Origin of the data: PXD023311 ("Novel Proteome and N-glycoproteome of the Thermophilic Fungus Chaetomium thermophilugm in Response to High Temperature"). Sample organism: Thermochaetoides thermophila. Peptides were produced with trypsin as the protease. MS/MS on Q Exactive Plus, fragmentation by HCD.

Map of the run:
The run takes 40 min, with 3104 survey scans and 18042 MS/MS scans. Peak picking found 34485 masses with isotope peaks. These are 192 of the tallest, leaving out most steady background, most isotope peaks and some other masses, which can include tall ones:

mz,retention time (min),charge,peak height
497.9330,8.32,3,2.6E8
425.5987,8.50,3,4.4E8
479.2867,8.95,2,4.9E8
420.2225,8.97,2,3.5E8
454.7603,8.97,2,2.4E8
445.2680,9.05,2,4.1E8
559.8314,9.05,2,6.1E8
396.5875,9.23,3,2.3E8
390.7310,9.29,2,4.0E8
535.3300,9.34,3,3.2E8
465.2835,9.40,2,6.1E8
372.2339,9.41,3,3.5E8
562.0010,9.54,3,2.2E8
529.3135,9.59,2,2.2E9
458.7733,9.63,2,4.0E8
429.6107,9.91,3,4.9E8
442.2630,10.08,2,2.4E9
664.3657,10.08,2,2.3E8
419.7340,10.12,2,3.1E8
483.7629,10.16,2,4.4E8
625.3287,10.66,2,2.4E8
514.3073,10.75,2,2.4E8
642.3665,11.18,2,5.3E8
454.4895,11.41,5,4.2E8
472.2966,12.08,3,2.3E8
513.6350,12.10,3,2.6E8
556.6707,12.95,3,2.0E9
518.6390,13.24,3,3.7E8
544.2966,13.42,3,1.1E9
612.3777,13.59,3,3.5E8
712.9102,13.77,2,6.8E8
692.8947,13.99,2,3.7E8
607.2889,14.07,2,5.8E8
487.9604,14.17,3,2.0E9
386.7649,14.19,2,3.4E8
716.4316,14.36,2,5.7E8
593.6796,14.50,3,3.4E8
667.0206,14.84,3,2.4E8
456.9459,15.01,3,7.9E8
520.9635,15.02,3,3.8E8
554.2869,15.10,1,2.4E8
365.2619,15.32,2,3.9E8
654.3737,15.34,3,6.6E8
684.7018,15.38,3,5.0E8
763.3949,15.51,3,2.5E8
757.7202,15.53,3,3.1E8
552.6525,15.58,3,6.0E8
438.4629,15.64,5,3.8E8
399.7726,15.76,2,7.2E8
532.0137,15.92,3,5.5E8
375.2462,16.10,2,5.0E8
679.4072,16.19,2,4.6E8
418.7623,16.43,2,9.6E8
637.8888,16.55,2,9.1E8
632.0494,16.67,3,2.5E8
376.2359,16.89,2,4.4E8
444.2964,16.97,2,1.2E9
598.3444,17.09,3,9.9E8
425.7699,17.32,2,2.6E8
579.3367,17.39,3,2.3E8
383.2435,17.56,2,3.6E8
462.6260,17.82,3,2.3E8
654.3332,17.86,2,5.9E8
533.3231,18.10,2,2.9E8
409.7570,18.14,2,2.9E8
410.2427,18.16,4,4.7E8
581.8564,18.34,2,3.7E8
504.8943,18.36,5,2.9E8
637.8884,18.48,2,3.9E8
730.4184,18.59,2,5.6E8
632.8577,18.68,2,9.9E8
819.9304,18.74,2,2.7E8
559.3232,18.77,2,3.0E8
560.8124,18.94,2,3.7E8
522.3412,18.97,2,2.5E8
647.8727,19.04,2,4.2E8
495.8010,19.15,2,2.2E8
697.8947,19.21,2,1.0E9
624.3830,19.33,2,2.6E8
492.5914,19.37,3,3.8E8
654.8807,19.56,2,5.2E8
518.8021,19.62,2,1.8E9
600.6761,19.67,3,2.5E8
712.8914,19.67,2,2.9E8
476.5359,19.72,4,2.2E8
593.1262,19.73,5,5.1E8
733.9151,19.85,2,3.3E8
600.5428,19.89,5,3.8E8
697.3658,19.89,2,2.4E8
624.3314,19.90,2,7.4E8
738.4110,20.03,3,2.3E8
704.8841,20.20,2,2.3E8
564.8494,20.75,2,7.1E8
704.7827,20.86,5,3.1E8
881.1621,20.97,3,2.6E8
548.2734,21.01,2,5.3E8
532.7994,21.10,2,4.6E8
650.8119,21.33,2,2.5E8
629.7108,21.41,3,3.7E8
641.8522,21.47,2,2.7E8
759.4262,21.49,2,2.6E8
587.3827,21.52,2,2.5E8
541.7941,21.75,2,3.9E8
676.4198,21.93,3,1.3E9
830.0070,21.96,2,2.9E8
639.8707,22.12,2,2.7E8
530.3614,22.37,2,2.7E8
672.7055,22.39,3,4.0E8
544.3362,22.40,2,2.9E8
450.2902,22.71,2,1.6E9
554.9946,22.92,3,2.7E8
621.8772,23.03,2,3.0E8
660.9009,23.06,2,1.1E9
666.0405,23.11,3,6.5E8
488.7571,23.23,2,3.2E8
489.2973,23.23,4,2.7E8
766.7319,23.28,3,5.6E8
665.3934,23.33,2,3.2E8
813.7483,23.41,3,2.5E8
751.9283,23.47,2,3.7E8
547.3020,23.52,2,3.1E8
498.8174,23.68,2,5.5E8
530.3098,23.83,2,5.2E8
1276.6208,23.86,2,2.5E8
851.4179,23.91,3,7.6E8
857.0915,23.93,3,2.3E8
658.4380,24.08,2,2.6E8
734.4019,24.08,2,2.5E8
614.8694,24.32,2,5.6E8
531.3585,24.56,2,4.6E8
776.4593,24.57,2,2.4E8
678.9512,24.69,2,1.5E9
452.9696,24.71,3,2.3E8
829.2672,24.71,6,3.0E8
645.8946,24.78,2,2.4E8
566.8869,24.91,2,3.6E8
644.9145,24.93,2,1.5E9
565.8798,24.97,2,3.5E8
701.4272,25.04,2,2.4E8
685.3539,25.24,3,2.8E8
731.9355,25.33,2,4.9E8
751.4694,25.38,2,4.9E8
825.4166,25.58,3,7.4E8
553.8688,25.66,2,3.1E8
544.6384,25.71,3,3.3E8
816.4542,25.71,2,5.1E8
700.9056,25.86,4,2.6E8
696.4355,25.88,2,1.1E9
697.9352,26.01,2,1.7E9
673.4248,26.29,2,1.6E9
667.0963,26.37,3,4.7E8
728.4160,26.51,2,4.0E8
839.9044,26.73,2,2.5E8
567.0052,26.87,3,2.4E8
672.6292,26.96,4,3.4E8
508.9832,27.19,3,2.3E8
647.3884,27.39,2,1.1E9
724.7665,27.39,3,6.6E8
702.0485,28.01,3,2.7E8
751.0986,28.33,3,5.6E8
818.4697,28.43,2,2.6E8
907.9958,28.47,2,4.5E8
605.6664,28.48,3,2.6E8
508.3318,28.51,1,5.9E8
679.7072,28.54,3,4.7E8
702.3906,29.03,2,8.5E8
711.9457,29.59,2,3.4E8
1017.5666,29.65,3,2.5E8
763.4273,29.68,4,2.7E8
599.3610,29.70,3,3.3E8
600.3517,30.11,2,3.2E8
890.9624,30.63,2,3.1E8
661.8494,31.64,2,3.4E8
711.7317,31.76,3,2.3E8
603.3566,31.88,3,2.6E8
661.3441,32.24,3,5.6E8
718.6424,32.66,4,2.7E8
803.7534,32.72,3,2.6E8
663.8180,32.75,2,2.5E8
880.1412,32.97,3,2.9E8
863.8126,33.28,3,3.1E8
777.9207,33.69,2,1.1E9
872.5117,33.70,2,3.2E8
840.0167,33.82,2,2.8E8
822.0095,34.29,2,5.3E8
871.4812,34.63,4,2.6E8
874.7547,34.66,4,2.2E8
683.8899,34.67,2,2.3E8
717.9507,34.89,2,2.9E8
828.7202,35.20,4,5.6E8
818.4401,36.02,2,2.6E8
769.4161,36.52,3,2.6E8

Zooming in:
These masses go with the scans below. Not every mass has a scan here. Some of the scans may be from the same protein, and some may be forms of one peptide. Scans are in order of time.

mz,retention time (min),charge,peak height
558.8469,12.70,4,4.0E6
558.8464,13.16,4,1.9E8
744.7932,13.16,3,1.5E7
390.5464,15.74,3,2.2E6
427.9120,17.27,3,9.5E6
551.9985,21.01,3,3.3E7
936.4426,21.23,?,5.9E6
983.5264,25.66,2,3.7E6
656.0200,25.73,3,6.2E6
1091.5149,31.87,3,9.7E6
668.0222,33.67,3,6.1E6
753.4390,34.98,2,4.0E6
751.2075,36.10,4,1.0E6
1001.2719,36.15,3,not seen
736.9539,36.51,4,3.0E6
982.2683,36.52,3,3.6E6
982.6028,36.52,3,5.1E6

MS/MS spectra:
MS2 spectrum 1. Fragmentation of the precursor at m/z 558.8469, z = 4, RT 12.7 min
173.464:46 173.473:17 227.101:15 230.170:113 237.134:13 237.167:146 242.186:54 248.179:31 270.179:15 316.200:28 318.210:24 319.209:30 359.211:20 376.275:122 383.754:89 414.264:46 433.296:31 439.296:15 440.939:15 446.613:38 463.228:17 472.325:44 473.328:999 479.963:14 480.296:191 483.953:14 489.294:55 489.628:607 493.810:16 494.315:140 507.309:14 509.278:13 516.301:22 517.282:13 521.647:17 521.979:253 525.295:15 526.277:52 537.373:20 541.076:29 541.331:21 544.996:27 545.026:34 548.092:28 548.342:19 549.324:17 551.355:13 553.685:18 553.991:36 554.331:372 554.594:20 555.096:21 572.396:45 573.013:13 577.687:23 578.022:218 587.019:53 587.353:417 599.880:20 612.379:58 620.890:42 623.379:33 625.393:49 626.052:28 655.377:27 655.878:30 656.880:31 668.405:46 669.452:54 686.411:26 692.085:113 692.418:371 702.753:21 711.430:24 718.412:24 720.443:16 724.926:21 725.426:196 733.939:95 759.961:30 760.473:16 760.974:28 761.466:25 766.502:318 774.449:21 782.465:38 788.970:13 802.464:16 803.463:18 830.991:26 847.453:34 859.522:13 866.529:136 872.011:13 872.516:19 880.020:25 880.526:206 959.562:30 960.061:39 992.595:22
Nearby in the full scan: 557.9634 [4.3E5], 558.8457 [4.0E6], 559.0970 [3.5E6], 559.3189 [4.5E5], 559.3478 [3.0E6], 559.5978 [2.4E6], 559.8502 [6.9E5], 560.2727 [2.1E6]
Candidates, best first:
1) (tmt)-EGTIK(tmt)PRPEPPVPK(tmt): 99%
Protein: ATP citrate synthase (CTHT_0015950, G0S246, Chaetomium thermophilum)
Peaks accounted for: 376.275 y1, 473.328 y2, 237.167 y2++, 572.396 y3, 669.452 y4, 766.502 y5, 383.754 y5++, 992.595 y7, 623.379 y9++, 625.393 y13+++, 359.211 b1, 517.282 b3, 494.315 b5++, 620.890 b7++, 414.264 b7+++, 446.613 b8+++, 733.939 b9++, 489.628 b9+++, 782.465 b10++, 521.979 b10+++, 830.991 b11++, 554.331 b11+++, 880.526 b12++, 587.353 b12+++, 612.379 b7-NH3++, 725.426 b9-NH3++, 872.011 b12-NH3++, 554.594 precursor-NH3++++, 227.101 int(PE), 230.170 whole tag, 872.516 b12-NH3++ iso1

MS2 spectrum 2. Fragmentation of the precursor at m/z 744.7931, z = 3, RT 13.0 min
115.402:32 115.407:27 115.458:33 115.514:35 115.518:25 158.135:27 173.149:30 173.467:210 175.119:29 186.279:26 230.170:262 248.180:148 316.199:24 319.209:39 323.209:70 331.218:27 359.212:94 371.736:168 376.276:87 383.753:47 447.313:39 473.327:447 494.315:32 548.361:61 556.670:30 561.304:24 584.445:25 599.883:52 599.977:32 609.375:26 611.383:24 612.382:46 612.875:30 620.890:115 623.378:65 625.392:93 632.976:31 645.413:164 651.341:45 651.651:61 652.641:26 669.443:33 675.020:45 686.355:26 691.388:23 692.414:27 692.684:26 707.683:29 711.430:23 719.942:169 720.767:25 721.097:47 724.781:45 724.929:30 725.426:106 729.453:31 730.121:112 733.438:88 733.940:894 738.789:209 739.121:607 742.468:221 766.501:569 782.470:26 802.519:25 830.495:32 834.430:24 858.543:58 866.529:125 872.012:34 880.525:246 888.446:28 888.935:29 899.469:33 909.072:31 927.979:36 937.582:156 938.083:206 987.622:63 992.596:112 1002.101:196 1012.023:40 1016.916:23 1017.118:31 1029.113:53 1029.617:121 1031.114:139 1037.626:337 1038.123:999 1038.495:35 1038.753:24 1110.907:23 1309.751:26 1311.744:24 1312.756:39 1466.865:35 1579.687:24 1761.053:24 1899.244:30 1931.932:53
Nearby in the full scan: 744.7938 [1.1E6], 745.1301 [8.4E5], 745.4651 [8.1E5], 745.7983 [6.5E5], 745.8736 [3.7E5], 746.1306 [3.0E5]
The same neutral mass as scan 1, at another charge and at about the same time. Shared peaks include that scan's y1, y2, y4, y5, y5++, y7, y9++ and y13+++.
Candidates, best first:
1) (tmt)-EGTIK(tmt)PRPEPPVPK(tmt): 99%
Protein: ATP citrate synthase (CTHT_0015950, G0S246, Chaetomium thermophilum)
Peaks accounted for: 376.276 y1, 473.327 y2, 669.443 y4, 766.501 y5, 383.753 y5++, 992.596 y7, 623.378 y9++, 858.543 y11++, 909.072 y12++, 937.582 y13++, 625.392 y13+++, 359.212 b1, 987.622 b5, 494.315 b5++, 620.890 b7++, 1466.865 b9, 733.940 b9++, 782.470 b10++, 880.525 b12++, 612.382 b7-NH3++, 724.929 b9-H2O++, 725.426 b9-NH3++, 872.012 b12-NH3++, 331.218 a1, 738.789 precursor-H2O+++, 739.121 precursor-NH3+++, 230.170 whole tag, 938.083 y13++ iso1

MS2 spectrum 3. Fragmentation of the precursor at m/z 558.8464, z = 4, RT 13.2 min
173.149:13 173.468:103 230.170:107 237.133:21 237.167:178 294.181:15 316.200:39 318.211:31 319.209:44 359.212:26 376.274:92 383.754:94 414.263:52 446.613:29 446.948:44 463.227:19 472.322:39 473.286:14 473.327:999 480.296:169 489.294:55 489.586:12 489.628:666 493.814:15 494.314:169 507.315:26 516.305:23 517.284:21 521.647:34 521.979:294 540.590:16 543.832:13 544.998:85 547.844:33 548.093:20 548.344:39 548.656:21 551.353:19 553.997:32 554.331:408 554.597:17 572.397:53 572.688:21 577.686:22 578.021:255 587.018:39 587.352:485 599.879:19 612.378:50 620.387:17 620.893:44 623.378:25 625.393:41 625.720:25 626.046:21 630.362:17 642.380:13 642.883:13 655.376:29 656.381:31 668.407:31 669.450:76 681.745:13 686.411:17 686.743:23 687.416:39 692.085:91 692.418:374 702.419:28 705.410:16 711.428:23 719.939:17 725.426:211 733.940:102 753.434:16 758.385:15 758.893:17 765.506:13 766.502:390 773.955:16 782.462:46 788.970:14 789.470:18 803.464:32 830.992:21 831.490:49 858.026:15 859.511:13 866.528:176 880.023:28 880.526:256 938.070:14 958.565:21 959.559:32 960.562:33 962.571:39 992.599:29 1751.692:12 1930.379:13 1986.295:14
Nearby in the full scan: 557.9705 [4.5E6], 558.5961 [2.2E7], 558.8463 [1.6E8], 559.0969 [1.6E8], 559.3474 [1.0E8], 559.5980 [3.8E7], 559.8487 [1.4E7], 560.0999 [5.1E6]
Same neutral mass as scan 2, in a different charge state and at about the same time. The peaks in common include scan 2's y1, y2, y4, y5, y5++, y7, y9++ and y13+++.
Candidates, best first:
1) (tmt)-EGTIK(tmt)PRPEPPVPK(tmt): 99%
Protein: ATP citrate synthase (CTHT_0015950, G0S246, Chaetomium thermophilum)
Peaks accounted for: 376.274 y1, 473.327 y2, 237.167 y2++, 572.397 y3, 669.450 y4, 766.502 y5, 383.754 y5++, 992.599 y7, 623.378 y9++, 625.393 y13+++, 359.212 b1, 517.284 b3, 630.362 b4, 494.314 b5++, 620.893 b7++, 414.263 b7+++, 446.613 b8+++, 733.940 b9++, 489.628 b9+++, 782.462 b10++, 521.979 b10+++, 830.992 b11++, 554.331 b11+++, 880.526 b12++, 587.352 b12+++, 612.378 b7-NH3++, 725.426 b9-NH3++, 773.955 b10-NH3++, 294.181 int(PPV), 230.170 whole tag, 446.948 b8+++ iso1

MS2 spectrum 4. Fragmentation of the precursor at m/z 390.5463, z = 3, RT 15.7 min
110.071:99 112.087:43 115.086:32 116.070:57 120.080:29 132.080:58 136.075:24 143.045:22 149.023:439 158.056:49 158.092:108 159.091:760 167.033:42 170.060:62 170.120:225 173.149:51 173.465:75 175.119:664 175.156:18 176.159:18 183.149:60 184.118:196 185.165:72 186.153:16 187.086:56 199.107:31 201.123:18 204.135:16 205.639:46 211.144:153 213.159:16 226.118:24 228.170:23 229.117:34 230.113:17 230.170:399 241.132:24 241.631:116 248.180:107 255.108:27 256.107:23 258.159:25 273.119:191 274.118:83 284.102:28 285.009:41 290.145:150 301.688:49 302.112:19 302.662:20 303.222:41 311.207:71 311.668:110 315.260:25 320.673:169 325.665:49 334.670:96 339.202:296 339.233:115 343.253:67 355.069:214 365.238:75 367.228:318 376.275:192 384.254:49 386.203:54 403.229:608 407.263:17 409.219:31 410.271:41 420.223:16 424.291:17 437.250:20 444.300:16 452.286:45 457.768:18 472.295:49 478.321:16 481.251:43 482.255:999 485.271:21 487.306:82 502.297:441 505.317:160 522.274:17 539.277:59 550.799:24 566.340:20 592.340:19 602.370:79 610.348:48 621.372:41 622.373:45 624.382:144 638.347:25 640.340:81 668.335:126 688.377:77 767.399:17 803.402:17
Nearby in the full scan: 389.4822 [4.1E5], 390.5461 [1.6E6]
Candidates, best first:
1) (tmt)-HDWVIDR: 99%
Protein: Putative holocytochrome-c1 synthase (CTHT_0020930_2, P9WES7, Chaetomium thermophilum)
Peaks accounted for: 175.119 y1, 290.145 y2, 403.229 y3, 502.297 y4, 688.377 y5, 803.402 y6, 367.228 b1, 184.118 b1++, 482.255 b2, 241.631 b2++, 668.335 b3, 334.670 b3++, 767.399 b4, 158.092 y1-NH3, 273.119 y2-NH3, 386.203 y3-NH3, 485.271 y4-NH3, 325.665 b3-H2O++, 339.233 a1, 640.340 a3, 185.165 int(VI-CO), 201.123 int(ID-CO), 213.159 int(VI), 229.117 int(ID), 274.118 int(DW-CO), 302.112 int(DW), 110.071 imm(H), 112.087 imm(R-NH3), 159.091 imm(W), 230.170 whole tag

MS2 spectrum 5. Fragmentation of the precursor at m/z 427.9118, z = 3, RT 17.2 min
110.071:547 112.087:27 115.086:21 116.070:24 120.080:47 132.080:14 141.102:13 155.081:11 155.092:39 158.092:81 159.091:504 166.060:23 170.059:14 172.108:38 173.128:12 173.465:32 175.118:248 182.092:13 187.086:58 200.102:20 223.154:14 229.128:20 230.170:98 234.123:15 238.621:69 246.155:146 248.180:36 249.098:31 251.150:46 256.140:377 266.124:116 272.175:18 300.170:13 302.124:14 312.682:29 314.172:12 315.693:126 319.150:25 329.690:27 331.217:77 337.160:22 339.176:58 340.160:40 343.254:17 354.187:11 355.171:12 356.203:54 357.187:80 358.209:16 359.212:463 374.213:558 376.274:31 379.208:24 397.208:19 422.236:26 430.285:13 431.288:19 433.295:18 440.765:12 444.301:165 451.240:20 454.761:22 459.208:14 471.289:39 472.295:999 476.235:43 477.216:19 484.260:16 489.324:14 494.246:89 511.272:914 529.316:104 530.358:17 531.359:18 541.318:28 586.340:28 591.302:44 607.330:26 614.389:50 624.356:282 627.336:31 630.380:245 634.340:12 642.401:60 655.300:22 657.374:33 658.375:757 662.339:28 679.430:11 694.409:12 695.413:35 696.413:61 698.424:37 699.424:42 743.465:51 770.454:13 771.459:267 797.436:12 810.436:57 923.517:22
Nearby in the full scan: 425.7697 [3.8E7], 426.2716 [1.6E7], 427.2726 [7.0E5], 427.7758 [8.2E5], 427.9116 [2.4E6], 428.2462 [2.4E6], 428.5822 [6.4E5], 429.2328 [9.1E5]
Candidates, best first:
1) (tmt)-ELWLHQAR: 99%
Protein: Putative holocytochrome-c1 synthase (CTHT_0020930_2, P9WES7, Chaetomium thermophilum)
Peaks accounted for: 175.118 y1, 246.155 y2, 374.213 y3, 511.272 y4, 256.140 y4++, 624.356 y5, 312.682 y5++, 810.436 y6, 923.517 y7, 359.212 b1, 472.295 b2, 658.375 b3, 771.459 b4, 454.761 b5++, 158.092 y1-NH3, 229.128 y2-NH3, 356.203 y3-H2O, 357.187 y3-NH3, 494.246 y4-NH3, 607.330 y5-NH3, 397.208 y6-NH3++, 331.217 a1, 444.301 a2, 630.380 a3, 743.465 a4, 422.236 precursor-NH3+++, 172.108 int(QA-CO), 200.102 int(QA), 223.154 int(LH-CO), 251.150 int(LH), 266.124 int(HQ), 272.175 int(LW-CO), 300.170 int(LW), 337.160 int(HQA), 379.208 int(LHQ), 110.071 imm(H), 112.087 imm(R-NH3), 159.091 imm(W), 230.170 whole tag

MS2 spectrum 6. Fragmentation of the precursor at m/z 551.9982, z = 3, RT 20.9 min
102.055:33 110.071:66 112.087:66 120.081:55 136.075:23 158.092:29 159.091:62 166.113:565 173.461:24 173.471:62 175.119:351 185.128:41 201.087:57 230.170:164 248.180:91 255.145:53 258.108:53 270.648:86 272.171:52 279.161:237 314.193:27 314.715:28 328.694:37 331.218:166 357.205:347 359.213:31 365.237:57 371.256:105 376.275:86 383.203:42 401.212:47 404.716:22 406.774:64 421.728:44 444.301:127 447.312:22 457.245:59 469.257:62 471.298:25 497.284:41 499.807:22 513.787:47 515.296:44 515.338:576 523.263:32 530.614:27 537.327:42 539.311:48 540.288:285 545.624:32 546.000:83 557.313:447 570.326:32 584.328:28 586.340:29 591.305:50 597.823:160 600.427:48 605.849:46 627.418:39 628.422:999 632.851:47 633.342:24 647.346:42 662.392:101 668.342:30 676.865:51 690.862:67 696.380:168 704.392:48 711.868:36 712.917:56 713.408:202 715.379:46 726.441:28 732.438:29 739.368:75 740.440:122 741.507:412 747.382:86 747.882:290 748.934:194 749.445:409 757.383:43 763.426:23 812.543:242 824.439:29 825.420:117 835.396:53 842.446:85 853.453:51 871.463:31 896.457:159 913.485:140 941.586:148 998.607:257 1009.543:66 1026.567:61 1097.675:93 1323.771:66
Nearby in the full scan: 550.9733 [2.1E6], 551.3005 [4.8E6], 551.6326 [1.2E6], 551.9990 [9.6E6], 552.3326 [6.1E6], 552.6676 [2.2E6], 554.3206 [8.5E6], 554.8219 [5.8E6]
Candidates, best first:
1) (tmt)-TIAIIAEGVPERR: 99%
Protein: ATP citrate synthase (CTHT_0015950, G0S246, Chaetomium thermophilum)
Peaks accounted for: 175.119 y1, 166.113 y2++, 557.313 y4, 279.161 y4++, 328.694 y5++, 713.408 y6, 357.205 y6++, 842.446 y7, 421.728 y7++, 913.485 y8, 457.245 y8++, 1026.567 y9, 513.787 y9++, 570.326 y10++, 605.849 y11++, 662.392 y12++, 331.218 b1, 444.301 b2, 515.338 b3, 628.422 b4, 741.507 b5, 812.543 b6, 941.586 b7, 998.607 b8, 1097.675 b9, 1323.771 b11, 740.440 b12++, 158.092 y1-NH3, 314.193 y2-NH3, 540.288 y4-NH3, 270.648 y4-NH3++, 696.380 y6-NH3, 824.439 y7-H2O, 825.420 y7-NH3, 896.457 y8-NH3, 1009.543 y9-NH3, 600.427 a4, 546.000 precursor-H2O+++, 185.128 int(IA), 201.087 int(AE), 258.108 int(AEG), 383.203 int(PER), 102.055 imm(E), 112.087 imm(R-NH3), 230.170 whole tag

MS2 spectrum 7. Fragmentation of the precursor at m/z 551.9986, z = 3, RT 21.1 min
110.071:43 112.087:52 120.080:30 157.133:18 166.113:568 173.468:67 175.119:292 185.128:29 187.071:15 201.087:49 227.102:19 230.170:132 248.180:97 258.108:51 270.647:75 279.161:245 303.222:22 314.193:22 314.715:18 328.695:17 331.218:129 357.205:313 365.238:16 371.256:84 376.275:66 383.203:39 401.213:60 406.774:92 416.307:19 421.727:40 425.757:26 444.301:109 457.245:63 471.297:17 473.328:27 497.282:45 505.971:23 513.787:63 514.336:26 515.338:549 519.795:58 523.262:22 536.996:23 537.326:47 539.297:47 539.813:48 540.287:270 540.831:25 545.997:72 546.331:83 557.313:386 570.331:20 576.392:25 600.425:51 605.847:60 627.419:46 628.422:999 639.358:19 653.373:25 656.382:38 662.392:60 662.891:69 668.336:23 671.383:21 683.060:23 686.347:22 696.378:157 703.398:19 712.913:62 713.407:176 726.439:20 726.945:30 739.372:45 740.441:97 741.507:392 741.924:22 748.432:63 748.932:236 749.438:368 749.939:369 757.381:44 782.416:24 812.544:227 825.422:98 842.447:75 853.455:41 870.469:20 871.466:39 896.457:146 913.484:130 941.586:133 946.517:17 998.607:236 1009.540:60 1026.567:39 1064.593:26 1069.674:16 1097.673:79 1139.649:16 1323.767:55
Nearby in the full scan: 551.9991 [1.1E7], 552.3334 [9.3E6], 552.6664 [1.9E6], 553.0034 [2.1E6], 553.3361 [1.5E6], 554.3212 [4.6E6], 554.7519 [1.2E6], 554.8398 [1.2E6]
Same precursor as scan 6 and at about the same time. Shared peaks include that scan's y7++, y8, y8++, y9, y9++, y10++, y11++ and y12++.
Candidates, best first:
1) (tmt)-TIAIIAEGVPERR: 99%
Protein: ATP citrate synthase (CTHT_0015950, G0S246, Chaetomium thermophilum)
Peaks accounted for: 175.119 y1, 166.113 y2++, 557.313 y4, 279.161 y4++, 656.382 y5, 328.695 y5++, 713.407 y6, 357.205 y6++, 842.447 y7, 421.727 y7++, 913.484 y8, 457.245 y8++, 1026.567 y9, 513.787 y9++, 1139.649 y10, 570.331 y10++, 605.847 y11++, 662.392 y12++, 331.218 b1, 444.301 b2, 515.338 b3, 628.422 b4, 741.507 b5, 812.544 b6, 941.586 b7, 998.607 b8, 1097.673 b9, 1323.767 b11, 740.441 b12++, 314.193 y2-NH3, 540.287 y4-NH3, 270.647 y4-NH3++, 639.358 y5-NH3, 696.378 y6-NH3, 825.422 y7-NH3, 896.457 y8-NH3, 1009.540 y9-NH3, 303.222 a1, 416.307 a2, 600.425 a4, 1069.674 a9, 545.997 precursor-H2O+++, 157.133 int(IA-CO), 185.128 int(IA), 187.071 int(EG), 201.087 int(AE), 227.102 int(PE), 258.108 int(AEG), 383.203 int(PER), 112.087 imm(R-NH3), 230.170 whole tag, 546.331 precursor-H2O+++ iso1, 662.891 y12++ iso1

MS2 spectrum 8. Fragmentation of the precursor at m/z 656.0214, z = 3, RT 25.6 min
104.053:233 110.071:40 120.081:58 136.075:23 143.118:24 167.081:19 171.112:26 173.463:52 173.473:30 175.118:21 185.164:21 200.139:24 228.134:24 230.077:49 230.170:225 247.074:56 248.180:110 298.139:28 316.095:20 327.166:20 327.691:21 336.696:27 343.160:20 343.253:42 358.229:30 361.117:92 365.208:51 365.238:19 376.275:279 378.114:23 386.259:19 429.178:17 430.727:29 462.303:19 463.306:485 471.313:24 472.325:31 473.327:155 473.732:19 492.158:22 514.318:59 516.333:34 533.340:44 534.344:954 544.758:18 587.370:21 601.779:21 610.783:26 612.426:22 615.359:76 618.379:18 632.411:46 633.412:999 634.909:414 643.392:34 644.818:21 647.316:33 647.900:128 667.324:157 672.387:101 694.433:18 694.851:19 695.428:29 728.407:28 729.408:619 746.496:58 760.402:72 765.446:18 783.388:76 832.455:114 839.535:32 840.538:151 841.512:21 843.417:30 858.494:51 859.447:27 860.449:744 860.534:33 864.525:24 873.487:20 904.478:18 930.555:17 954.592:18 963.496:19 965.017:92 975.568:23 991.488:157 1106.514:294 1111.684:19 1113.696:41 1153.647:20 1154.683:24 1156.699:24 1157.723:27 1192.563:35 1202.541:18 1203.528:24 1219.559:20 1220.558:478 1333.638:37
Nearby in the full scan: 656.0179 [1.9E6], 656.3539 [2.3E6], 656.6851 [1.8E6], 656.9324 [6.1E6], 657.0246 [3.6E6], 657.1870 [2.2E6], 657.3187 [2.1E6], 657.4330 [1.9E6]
Candidates, best first:
1) (tmt)-IGNTGGMMDNIVASK(tmt): 99%
Protein: ATP citrate synthase (CTHT_0015950, G0S246, Chaetomium thermophilum)
Peaks accounted for: 376.275 y1, 463.306 y2, 534.344 y3, 633.412 y4, 746.496 y5, 860.534 y6, 975.568 y7, 343.253 b1, 514.318 b3, 615.359 b4, 672.387 b5, 729.408 b6, 860.449 b7, 991.488 b8, 1106.514 b9, 1220.558 b10, 1333.638 b11, 516.333 y3-H2O, 365.238 y5-NH3++, 843.417 b7-NH3, 1202.541 b10-H2O, 1203.528 b10-NH3, 587.370 a4, 832.455 a7, 963.496 a8, 1192.563 a10, 143.118 int(VA-CO), 171.112 int(VA), 200.139 int(NI-CO), 228.134 int(NI), 230.077 int(DN), 247.074 int(MD), 343.160 int(DNI), 361.117 int(MDN), 378.114 int(MMD), 492.158 int(MMDN), 104.053 imm(M), 230.170 whole tag

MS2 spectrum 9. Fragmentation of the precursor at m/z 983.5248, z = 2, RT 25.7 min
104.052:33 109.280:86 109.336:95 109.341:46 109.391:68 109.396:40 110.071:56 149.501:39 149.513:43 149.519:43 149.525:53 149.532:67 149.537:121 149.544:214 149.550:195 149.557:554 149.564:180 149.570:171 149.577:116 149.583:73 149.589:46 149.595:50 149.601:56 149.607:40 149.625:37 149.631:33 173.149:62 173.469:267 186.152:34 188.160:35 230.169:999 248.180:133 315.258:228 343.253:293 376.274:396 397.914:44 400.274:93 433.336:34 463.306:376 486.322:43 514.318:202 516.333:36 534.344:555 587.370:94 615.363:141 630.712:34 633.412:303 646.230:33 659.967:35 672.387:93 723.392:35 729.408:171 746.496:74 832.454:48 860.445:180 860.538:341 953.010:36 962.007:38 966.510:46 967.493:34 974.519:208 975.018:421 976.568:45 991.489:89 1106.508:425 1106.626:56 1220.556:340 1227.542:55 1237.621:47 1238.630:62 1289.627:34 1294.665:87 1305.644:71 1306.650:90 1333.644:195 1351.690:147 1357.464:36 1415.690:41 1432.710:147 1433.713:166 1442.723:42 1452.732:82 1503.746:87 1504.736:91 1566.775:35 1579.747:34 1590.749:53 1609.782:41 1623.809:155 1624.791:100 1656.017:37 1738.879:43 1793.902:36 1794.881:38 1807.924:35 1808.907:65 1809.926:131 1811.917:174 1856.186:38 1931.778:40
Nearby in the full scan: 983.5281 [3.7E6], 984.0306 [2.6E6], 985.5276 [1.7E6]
The same neutral mass as scan 8, in a different charge state and at about the same time. Recurring here: scan 8's b10, b11, y1, y2, y3, y4, y5 and y6.
Candidates, best first:
1) (tmt)-IGNTGGMMDNIVASK(tmt): 99%
Protein: ATP citrate synthase (CTHT_0015950, G0S246, Chaetomium thermophilum)
Peaks accounted for: 376.274 y1, 463.306 y2, 534.344 y3, 633.412 y4, 746.496 y5, 860.538 y6, 1294.665 y10, 1351.690 y11, 1452.732 y12, 1566.775 y13, 1623.809 y14, 343.253 b1, 400.274 b2, 514.318 b3, 615.363 b4, 672.387 b5, 729.408 b6, 860.445 b7, 991.489 b8, 1106.508 b9, 1220.556 b10, 1333.644 b11, 1432.710 b12, 1503.746 b13, 516.333 y3-H2O, 1415.690 b12-NH3, 315.258 a1, 486.322 a3, 587.370 a4, 832.454 a7, 1305.644 a11, 974.519 precursor-H2O++, 975.018 precursor-NH3++, 104.052 imm(M), 230.169 whole tag, 1306.650 a11 iso1, 1433.713 b12 iso1

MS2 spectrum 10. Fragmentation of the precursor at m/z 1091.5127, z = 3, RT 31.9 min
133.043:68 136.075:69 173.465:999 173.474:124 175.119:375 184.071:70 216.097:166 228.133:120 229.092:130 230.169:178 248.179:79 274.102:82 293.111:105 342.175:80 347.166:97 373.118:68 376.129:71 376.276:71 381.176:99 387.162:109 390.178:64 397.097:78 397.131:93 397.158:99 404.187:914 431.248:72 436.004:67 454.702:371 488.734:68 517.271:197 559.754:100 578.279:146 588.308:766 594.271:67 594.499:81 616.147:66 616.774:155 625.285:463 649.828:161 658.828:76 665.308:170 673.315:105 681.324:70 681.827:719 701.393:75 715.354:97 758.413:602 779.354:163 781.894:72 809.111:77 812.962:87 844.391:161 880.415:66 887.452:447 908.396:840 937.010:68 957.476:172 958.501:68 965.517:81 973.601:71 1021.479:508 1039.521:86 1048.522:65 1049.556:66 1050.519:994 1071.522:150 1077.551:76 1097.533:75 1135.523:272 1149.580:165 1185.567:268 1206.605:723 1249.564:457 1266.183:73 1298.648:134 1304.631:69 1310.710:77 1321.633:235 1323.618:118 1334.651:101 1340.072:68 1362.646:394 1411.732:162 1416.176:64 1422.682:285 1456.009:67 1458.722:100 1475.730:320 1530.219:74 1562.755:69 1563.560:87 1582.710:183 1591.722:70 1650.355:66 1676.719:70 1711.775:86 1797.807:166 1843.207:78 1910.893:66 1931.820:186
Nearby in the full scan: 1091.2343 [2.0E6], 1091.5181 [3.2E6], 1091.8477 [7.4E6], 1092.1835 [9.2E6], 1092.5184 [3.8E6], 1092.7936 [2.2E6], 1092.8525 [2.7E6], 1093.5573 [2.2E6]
Candidates, best first:
1) (tmt)-SGGM(ox)SNELNNIISQC(cam)TDGVYEGIAIGGDR: 99%
Protein: ATP citrate synthase (CTHT_0015950, G0S246, Chaetomium thermophilum)
Peaks accounted for: 175.119 y1, 347.166 y3, 404.187 y4, 517.271 y5, 588.308 y6, 701.393 y7, 758.413 y8, 887.452 y9, 1050.519 y10, 1149.580 y11, 1206.605 y12, 1321.633 y13, 1422.682 y14, 1582.710 y15, 1797.807 y17, 1910.893 y18, 431.248 b3, 578.279 b4, 665.308 b5, 779.354 b6, 908.396 b7, 1021.479 b8, 1135.523 b9, 1249.564 b10, 1362.646 b11, 1475.730 b12, 1562.755 b13, 387.162 y4-NH3, 715.354 b6-CH4SO, 957.476 b8-CH4SO, 1071.522 b9-CH4SO, 1185.567 b10-CH4SO, 1298.648 b11-CH4SO, 1411.732 b12-CH4SO, 1334.651 a11, 216.097 int(SQ), 228.133 int(LN), 229.092 int(NN), 274.102 int(TDG), 293.111 int(YE), 342.175 int(LNN), 376.129 int(SQC(cam)), 133.043 imm(C(cam)), 136.075 imm(Y), 230.169 whole tag

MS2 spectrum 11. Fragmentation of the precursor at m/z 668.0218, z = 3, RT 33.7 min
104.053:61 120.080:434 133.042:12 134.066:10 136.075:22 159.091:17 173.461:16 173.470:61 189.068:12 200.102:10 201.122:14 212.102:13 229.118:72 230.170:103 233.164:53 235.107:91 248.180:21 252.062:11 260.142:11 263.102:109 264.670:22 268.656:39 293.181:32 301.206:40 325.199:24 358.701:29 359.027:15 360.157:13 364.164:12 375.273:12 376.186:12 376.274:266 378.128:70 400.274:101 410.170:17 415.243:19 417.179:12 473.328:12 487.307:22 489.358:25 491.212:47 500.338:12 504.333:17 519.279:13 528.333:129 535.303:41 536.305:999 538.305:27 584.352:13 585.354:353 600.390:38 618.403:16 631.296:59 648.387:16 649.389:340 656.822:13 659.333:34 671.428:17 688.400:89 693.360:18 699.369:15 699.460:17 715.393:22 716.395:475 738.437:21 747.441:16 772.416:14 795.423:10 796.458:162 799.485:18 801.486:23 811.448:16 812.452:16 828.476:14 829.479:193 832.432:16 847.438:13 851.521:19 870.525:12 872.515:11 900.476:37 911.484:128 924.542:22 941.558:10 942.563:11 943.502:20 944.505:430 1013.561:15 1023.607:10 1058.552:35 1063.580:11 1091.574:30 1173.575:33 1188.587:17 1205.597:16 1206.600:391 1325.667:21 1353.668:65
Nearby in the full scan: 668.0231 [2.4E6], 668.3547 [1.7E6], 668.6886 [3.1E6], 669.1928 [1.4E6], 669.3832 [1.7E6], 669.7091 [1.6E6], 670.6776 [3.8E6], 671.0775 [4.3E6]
Candidates, best first:
1) (tmt)-AVQGMLDFDFIC(cam)K(tmt): 99%
Protein: ATP citrate synthase (CTHT_0015950, G0S246, Chaetomium thermophilum)
Peaks accounted for: 376.274 y1, 536.305 y2, 268.656 y2++, 649.389 y3, 325.199 y3++, 796.458 y4, 911.484 y5, 1058.552 y6, 1173.575 y7, 301.206 b1, 400.274 b2, 528.333 b3, 585.354 b4, 716.395 b5, 829.479 b6, 944.505 b7, 1091.574 b8, 1206.600 b9, 1353.668 b10, 519.279 y2-NH3, 260.142 y2-NH3++, 699.369 b5-NH3, 812.452 b6-NH3, 1188.587 b9-H2O, 500.338 a3, 688.400 a5, 801.486 a6, 1063.580 a8, 1325.667 a10, 189.068 int(GM), 201.122 int(LD-CO), 229.118 int(LD), 235.107 int(DF-CO), 263.102 int(DF), 360.157 int(MLD), 376.186 int(LDF), 378.128 int(DFD), 410.170 int(FDF), 417.179 int(GMLD), 491.212 int(LDFD), 104.053 imm(M), 120.080 imm(F), 133.042 imm(C(cam)), 230.170 whole tag

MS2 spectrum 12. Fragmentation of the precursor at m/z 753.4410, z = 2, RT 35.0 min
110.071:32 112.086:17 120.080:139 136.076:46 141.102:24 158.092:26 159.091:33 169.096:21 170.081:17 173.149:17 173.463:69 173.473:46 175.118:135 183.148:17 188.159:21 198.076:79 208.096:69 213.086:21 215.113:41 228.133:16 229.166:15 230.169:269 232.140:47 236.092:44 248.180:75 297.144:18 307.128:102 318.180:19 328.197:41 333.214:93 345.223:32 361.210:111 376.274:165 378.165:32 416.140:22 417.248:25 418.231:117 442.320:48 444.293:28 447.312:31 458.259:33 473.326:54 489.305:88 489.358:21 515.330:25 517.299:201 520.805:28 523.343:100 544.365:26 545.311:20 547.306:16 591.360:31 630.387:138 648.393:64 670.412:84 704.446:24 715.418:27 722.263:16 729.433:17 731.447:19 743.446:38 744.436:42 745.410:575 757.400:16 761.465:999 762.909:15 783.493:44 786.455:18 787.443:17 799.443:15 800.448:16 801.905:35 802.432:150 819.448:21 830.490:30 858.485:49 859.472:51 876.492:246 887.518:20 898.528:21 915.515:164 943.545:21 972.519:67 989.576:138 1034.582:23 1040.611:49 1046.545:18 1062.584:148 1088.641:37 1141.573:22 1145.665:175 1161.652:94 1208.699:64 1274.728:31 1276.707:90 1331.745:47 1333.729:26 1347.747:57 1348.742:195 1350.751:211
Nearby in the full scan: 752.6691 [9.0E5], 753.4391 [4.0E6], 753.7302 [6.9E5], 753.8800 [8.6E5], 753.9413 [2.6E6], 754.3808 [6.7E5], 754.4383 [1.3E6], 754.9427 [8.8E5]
Candidates, best first:
1) (tmt)-MGVLN(deam)GLFVLGR: 99%
Protein: ATP citrate synthase (CTHT_0015950, G0S246, Chaetomium thermophilum)
Peaks accounted for: 175.118 y1, 232.140 y2, 345.223 y3, 444.293 y4, 591.360 y5, 704.446 y6, 761.465 y7, 876.492 y8, 989.576 y9, 1088.641 y10, 1145.665 y11, 361.210 b1, 418.231 b2, 517.299 b3, 630.387 b4, 745.410 b5, 802.432 b6, 915.515 b7, 1062.584 b8, 1161.652 b9, 1274.728 b10, 1331.745 b11, 158.092 y1-NH3, 215.113 y2-NH3, 328.197 y3-NH3, 859.472 y8-NH3, 333.214 a1, 489.305 a3, 887.518 a7, 1034.582 a8, 744.436 precursor-H2O++, 318.180 int(GLF), 417.248 int(GLFV), 112.086 imm(R-NH3), 120.080 imm(F), 230.169 whole tag

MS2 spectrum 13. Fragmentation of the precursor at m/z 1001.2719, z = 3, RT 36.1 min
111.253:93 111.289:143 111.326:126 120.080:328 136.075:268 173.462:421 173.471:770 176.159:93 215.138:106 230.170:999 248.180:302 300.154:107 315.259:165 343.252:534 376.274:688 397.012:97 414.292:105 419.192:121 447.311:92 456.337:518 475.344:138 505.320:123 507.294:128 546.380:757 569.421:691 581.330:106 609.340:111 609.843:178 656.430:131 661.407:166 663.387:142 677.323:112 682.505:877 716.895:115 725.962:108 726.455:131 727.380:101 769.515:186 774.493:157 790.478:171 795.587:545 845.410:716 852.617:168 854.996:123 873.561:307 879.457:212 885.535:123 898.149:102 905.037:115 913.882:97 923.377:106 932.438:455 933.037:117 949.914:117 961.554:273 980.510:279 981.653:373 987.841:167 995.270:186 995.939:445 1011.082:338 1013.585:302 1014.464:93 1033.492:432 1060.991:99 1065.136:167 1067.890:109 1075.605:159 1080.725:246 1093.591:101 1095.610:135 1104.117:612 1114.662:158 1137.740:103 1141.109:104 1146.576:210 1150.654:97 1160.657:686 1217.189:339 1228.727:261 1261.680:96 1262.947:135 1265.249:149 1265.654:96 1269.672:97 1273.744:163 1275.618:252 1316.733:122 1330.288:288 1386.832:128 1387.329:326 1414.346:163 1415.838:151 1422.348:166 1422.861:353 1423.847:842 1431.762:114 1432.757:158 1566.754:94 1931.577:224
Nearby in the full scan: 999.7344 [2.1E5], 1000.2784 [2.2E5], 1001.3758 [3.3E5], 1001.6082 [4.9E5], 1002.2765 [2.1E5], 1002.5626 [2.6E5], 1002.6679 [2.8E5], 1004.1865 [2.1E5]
Candidates, best first:
1) (tmt)-ILLLLGEVGGVEE(cam)YK(tmt)VIDAVK(tmt): 55%
2) (tmt)-ILLLLGEVGGVE(cam)EYK(tmt)VIDAVK(tmt): 15%
Protein: ATP citrate synthase (CTHT_0015950, G0S246, Chaetomium thermophilum), if the peptide is right
Fragments explained for the leading candidate: 376.274 y1, 475.344 y2, 546.380 y3, 661.407 y4, 774.493 y5, 873.561 y6, 790.478 y9++, 854.996 y10++, 933.037 y12++, 961.554 y13++, 1011.082 y14++, 1075.605 y15++, 1104.117 y16++, 1160.657 y17++, 1217.189 y18++, 1273.744 y19++, 1330.288 y20++, 343.252 b1, 456.337 b2, 569.421 b3, 682.505 b4, 795.587 b5, 852.617 b6, 981.653 b7, 1080.725 b8, 1137.740 b9, 1422.861 b12, 1065.136 b15++, 1114.662 b16++, 1228.727 b18++, 1095.610 y16-NH3++, 1265.249 y19-NH3++, 315.259 a1, 995.270 precursor-H2O+++, 300.154 int(LGE), 136.075 imm(Y), 230.170 whole tag

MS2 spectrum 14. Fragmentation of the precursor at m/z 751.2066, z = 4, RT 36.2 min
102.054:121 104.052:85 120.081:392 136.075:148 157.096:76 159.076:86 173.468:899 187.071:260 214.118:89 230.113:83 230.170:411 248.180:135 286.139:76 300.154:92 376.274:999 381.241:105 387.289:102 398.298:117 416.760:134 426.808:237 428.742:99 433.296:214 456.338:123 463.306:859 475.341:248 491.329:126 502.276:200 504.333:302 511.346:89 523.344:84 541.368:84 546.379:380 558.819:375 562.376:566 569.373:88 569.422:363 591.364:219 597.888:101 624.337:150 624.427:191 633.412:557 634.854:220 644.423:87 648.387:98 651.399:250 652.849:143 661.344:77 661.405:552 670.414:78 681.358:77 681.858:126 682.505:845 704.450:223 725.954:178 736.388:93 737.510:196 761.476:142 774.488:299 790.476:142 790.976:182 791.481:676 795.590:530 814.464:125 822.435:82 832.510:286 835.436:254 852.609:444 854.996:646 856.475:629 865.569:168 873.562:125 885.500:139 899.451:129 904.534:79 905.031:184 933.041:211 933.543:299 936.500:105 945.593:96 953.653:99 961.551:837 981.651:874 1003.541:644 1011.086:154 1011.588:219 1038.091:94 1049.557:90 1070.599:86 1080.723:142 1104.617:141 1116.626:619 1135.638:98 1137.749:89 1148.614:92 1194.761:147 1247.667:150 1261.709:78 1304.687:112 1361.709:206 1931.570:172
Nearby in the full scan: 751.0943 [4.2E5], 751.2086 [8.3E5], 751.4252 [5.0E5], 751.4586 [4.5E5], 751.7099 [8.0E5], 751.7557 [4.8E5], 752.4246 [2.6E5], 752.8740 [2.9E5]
Candidates, best first:
1) (tmt)-ILLLLGEVGGVEE(cam)YK(tmt)VIDAVK(tmt): 40%
Protein: ATP citrate synthase (CTHT_0015950, G0S246, Chaetomium thermophilum), if the peptide is right
Peaks accounted for: 376.274 y1, 475.341 y2, 546.379 y3, 661.405 y4, 774.488 y5, 873.562 y6, 790.476 y9++, 854.996 y10++, 904.534 y11++, 933.041 y12++, 961.551 y13++, 1011.086 y14++, 456.338 b2, 569.422 b3, 682.505 b4, 795.590 b5, 852.609 b6, 981.651 b7, 1080.723 b8, 1137.749 b9, 1194.761 b10, 953.653 a7, 214.118 int(VGG), 286.139 int(GEV), 300.154 int(LGE), 102.054 imm(E), 136.075 imm(Y), 230.170 whole tag, 790.976 y9++ iso1, 933.543 y12++ iso1, 1011.588 y14++ iso1

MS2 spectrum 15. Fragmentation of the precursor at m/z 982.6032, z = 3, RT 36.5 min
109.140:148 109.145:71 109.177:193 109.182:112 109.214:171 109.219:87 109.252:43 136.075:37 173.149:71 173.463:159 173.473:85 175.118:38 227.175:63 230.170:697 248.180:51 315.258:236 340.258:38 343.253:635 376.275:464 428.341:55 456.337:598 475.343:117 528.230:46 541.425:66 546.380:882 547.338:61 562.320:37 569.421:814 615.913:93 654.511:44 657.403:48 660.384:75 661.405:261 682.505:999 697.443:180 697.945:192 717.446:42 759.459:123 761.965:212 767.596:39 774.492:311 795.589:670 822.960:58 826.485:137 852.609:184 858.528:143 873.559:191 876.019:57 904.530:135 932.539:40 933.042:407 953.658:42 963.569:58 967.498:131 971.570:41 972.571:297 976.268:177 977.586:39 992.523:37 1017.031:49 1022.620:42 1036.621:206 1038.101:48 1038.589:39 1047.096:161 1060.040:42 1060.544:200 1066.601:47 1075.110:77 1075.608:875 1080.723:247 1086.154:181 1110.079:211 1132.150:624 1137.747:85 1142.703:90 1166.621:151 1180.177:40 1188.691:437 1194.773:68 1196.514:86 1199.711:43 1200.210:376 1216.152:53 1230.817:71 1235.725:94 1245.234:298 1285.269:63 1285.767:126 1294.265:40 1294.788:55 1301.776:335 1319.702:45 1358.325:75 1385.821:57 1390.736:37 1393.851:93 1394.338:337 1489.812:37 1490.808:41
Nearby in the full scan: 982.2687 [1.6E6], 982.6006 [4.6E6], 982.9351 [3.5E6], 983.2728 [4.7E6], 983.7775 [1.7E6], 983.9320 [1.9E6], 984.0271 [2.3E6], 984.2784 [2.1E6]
Candidates, best first:
1) (tmt)-ILLLLGEVGGVEEYK(tmt)VIDAVK(tmt) picked at isotope +1: 99%
Protein: ATP citrate synthase (CTHT_0015950, G0S246, Chaetomium thermophilum)
Peaks accounted for: 376.275 y1, 475.343 y2, 546.380 y3, 661.405 y4, 774.492 y5, 873.559 y6, 1230.817 y7, 615.913 y7++, 697.443 y8++, 761.965 y9++, 826.485 y10++, 876.019 y11++, 904.530 y12++, 933.042 y13++, 1047.096 y15++, 1075.608 y16++, 1132.150 y17++, 1188.691 y18++, 1245.234 y19++, 1301.776 y20++, 343.253 b1, 456.337 b2, 569.421 b3, 682.505 b4, 795.589 b5, 852.609 b6, 1080.723 b8, 1137.747 b9, 1194.773 b10, 1036.621 b15++, 1086.154 b16++, 1142.703 b17++, 1200.210 b18++, 1235.725 b19++, 1285.269 b20++, 1038.589 y15-NH3++, 1066.601 y16-H2O++, 1180.177 y18-NH3++, 315.258 a1, 428.341 a2, 541.425 a3, 654.511 a4, 767.596 a5, 976.268 precursor-H2O+++, 227.175 int(LL), 340.258 int(LLL), 136.075 imm(Y), 230.170 whole tag, 697.945 y8++ iso1, 1285.767 b20++ iso1

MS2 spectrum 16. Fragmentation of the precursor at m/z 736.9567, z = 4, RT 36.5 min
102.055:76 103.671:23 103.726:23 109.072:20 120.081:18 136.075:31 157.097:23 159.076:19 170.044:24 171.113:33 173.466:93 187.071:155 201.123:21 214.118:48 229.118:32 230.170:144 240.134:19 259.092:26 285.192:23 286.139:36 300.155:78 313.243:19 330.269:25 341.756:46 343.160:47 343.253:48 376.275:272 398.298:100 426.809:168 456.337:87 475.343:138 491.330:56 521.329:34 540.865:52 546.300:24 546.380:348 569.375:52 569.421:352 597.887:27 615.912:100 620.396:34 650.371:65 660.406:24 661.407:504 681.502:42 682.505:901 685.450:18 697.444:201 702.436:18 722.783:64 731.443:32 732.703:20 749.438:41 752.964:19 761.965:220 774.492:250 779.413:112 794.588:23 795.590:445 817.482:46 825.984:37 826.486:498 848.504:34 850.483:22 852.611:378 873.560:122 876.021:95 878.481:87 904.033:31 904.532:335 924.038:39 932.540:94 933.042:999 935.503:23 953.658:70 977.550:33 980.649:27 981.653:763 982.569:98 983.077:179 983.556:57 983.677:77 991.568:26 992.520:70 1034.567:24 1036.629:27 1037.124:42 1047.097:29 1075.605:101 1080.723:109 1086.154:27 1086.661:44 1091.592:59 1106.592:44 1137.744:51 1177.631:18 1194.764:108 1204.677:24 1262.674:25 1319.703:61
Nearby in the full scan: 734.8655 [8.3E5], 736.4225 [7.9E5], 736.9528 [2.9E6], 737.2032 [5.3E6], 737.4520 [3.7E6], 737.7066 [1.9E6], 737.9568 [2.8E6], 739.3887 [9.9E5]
Candidates, best first:
1) (tmt)-ILLLLGEVGGVEEYK(tmt)VIDAVK(tmt): 90%
Protein: ATP citrate synthase (CTHT_0015950, G0S246, Chaetomium thermophilum)
Peaks accounted for: 376.275 y1, 475.343 y2, 546.380 y3, 661.407 y4, 774.492 y5, 873.560 y6, 615.912 y7++, 697.444 y8++, 761.965 y9++, 826.486 y10++, 876.021 y11++, 904.532 y12++, 933.042 y13++, 982.569 y14++, 1047.097 y15++, 1075.605 y16++, 343.253 b1, 456.337 b2, 569.421 b3, 682.505 b4, 795.590 b5, 852.611 b6, 981.653 b7, 1080.723 b8, 1137.744 b9, 1194.764 b10, 1036.629 b15++, 1086.154 b16++, 752.964 y9-H2O++, 817.482 y10-H2O++, 924.038 y13-H2O++, 953.658 a7, 732.703 precursor-NH3++++, 157.097 int(VG), 159.076 int(GE-CO), 171.113 int(LG), 187.071 int(GE), 201.123 int(EV-CO), 214.118 int(VGG), 229.118 int(EV), 259.092 int(EE), 286.139 int(GEV), 300.155 int(LGE), 343.160 int(GEVG), 521.329 int(YK(tmt)), 620.396 int(YK(tmt)V), 650.371 int(EYK(tmt)), 749.438 int(EYK(tmt)V), 779.413 int(EEYK(tmt)), 102.055 imm(E), 136.075 imm(Y), 230.170 whole tag, 983.077 y14++ iso1, 1037.124 b15++ iso1, 1086.661 b16++ iso1

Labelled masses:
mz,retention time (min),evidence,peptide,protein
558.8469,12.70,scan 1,(tmt)-EGTIK(tmt)PRPEPPVPK(tmt),ATP citrate synthase (G0S246)
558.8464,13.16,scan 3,(tmt)-EGTIK(tmt)PRPEPPVPK(tmt),ATP citrate synthase (G0S246)
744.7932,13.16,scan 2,(tmt)-EGTIK(tmt)PRPEPPVPK(tmt),ATP citrate synthase (G0S246)
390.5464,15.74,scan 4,(tmt)-HDWVIDR,CTHT_0020930_2
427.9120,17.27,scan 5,(tmt)-ELWLHQAR,CTHT_0020930_2
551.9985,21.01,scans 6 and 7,(tmt)-TIAIIAEGVPERR,ATP citrate synthase (G0S246)
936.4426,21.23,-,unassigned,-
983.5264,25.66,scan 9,(tmt)-IGNTGGMMDNIVASK(tmt),ATP citrate synthase (G0S246)
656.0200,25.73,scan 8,(tmt)-IGNTGGMMDNIVASK(tmt),ATP citrate synthase (G0S246)
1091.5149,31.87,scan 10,(tmt)-SGGM(ox)SNELNNIISQC(cam)TDGVYEGIAIGGDR,ATP citrate synthase (G0S246)
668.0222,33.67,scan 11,(tmt)-AVQGMLDFDFIC(cam)K(tmt),ATP citrate synthase (G0S246)
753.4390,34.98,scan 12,(tmt)-MGVLN(deam)GLFVLGR,ATP citrate synthase (G0S246)
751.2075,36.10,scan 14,(tmt)-ILLLLGEVGGVEE(cam)YK(tmt)VIDAVK(tmt) (only a guess),"ATP citrate synthase (G0S246), if the peptide is right"
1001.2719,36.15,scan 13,(tmt)-ILLLLGEVGGVEE(cam)YK(tmt)VIDAVK(tmt) (uncertain),"ATP citrate synthase (G0S246), if the peptide is right"
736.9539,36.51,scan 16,(tmt)-ILLLLGEVGGVEEYK(tmt)VIDAVK(tmt),ATP citrate synthase (G0S246)
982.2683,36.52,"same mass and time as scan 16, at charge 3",(tmt)-ILLLLGEVGGVEEYK(tmt)VIDAVK(tmt),ATP citrate synthase (G0S246)
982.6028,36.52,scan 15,(tmt)-ILLLLGEVGGVEEYK(tmt)VIDAVK(tmt) picked at isotope +1,ATP citrate synthase (G0S246)

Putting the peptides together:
- Scans 1, 2, 3, 6, 7, 8, 9, 10, 11, 12, 15 and 16: 7 peptides of ATP citrate synthase (CTHT_0015950, G0S246, Chaetomium thermophilum). These scans cover residues 53-65, 138-150, 181-195, 208-236, 257-277, 352-365 and 599-610 of its 659 residues. Scans 13 and 14 may belong here too.
- Scans 4 and 5: 2 peptides of Putative holocytochrome-c1 synthase (CTHT_0020930_2, P9WES7, Chaetomium thermophilum). These scans cover residues 26-33 and 230-236 of its 287 residues.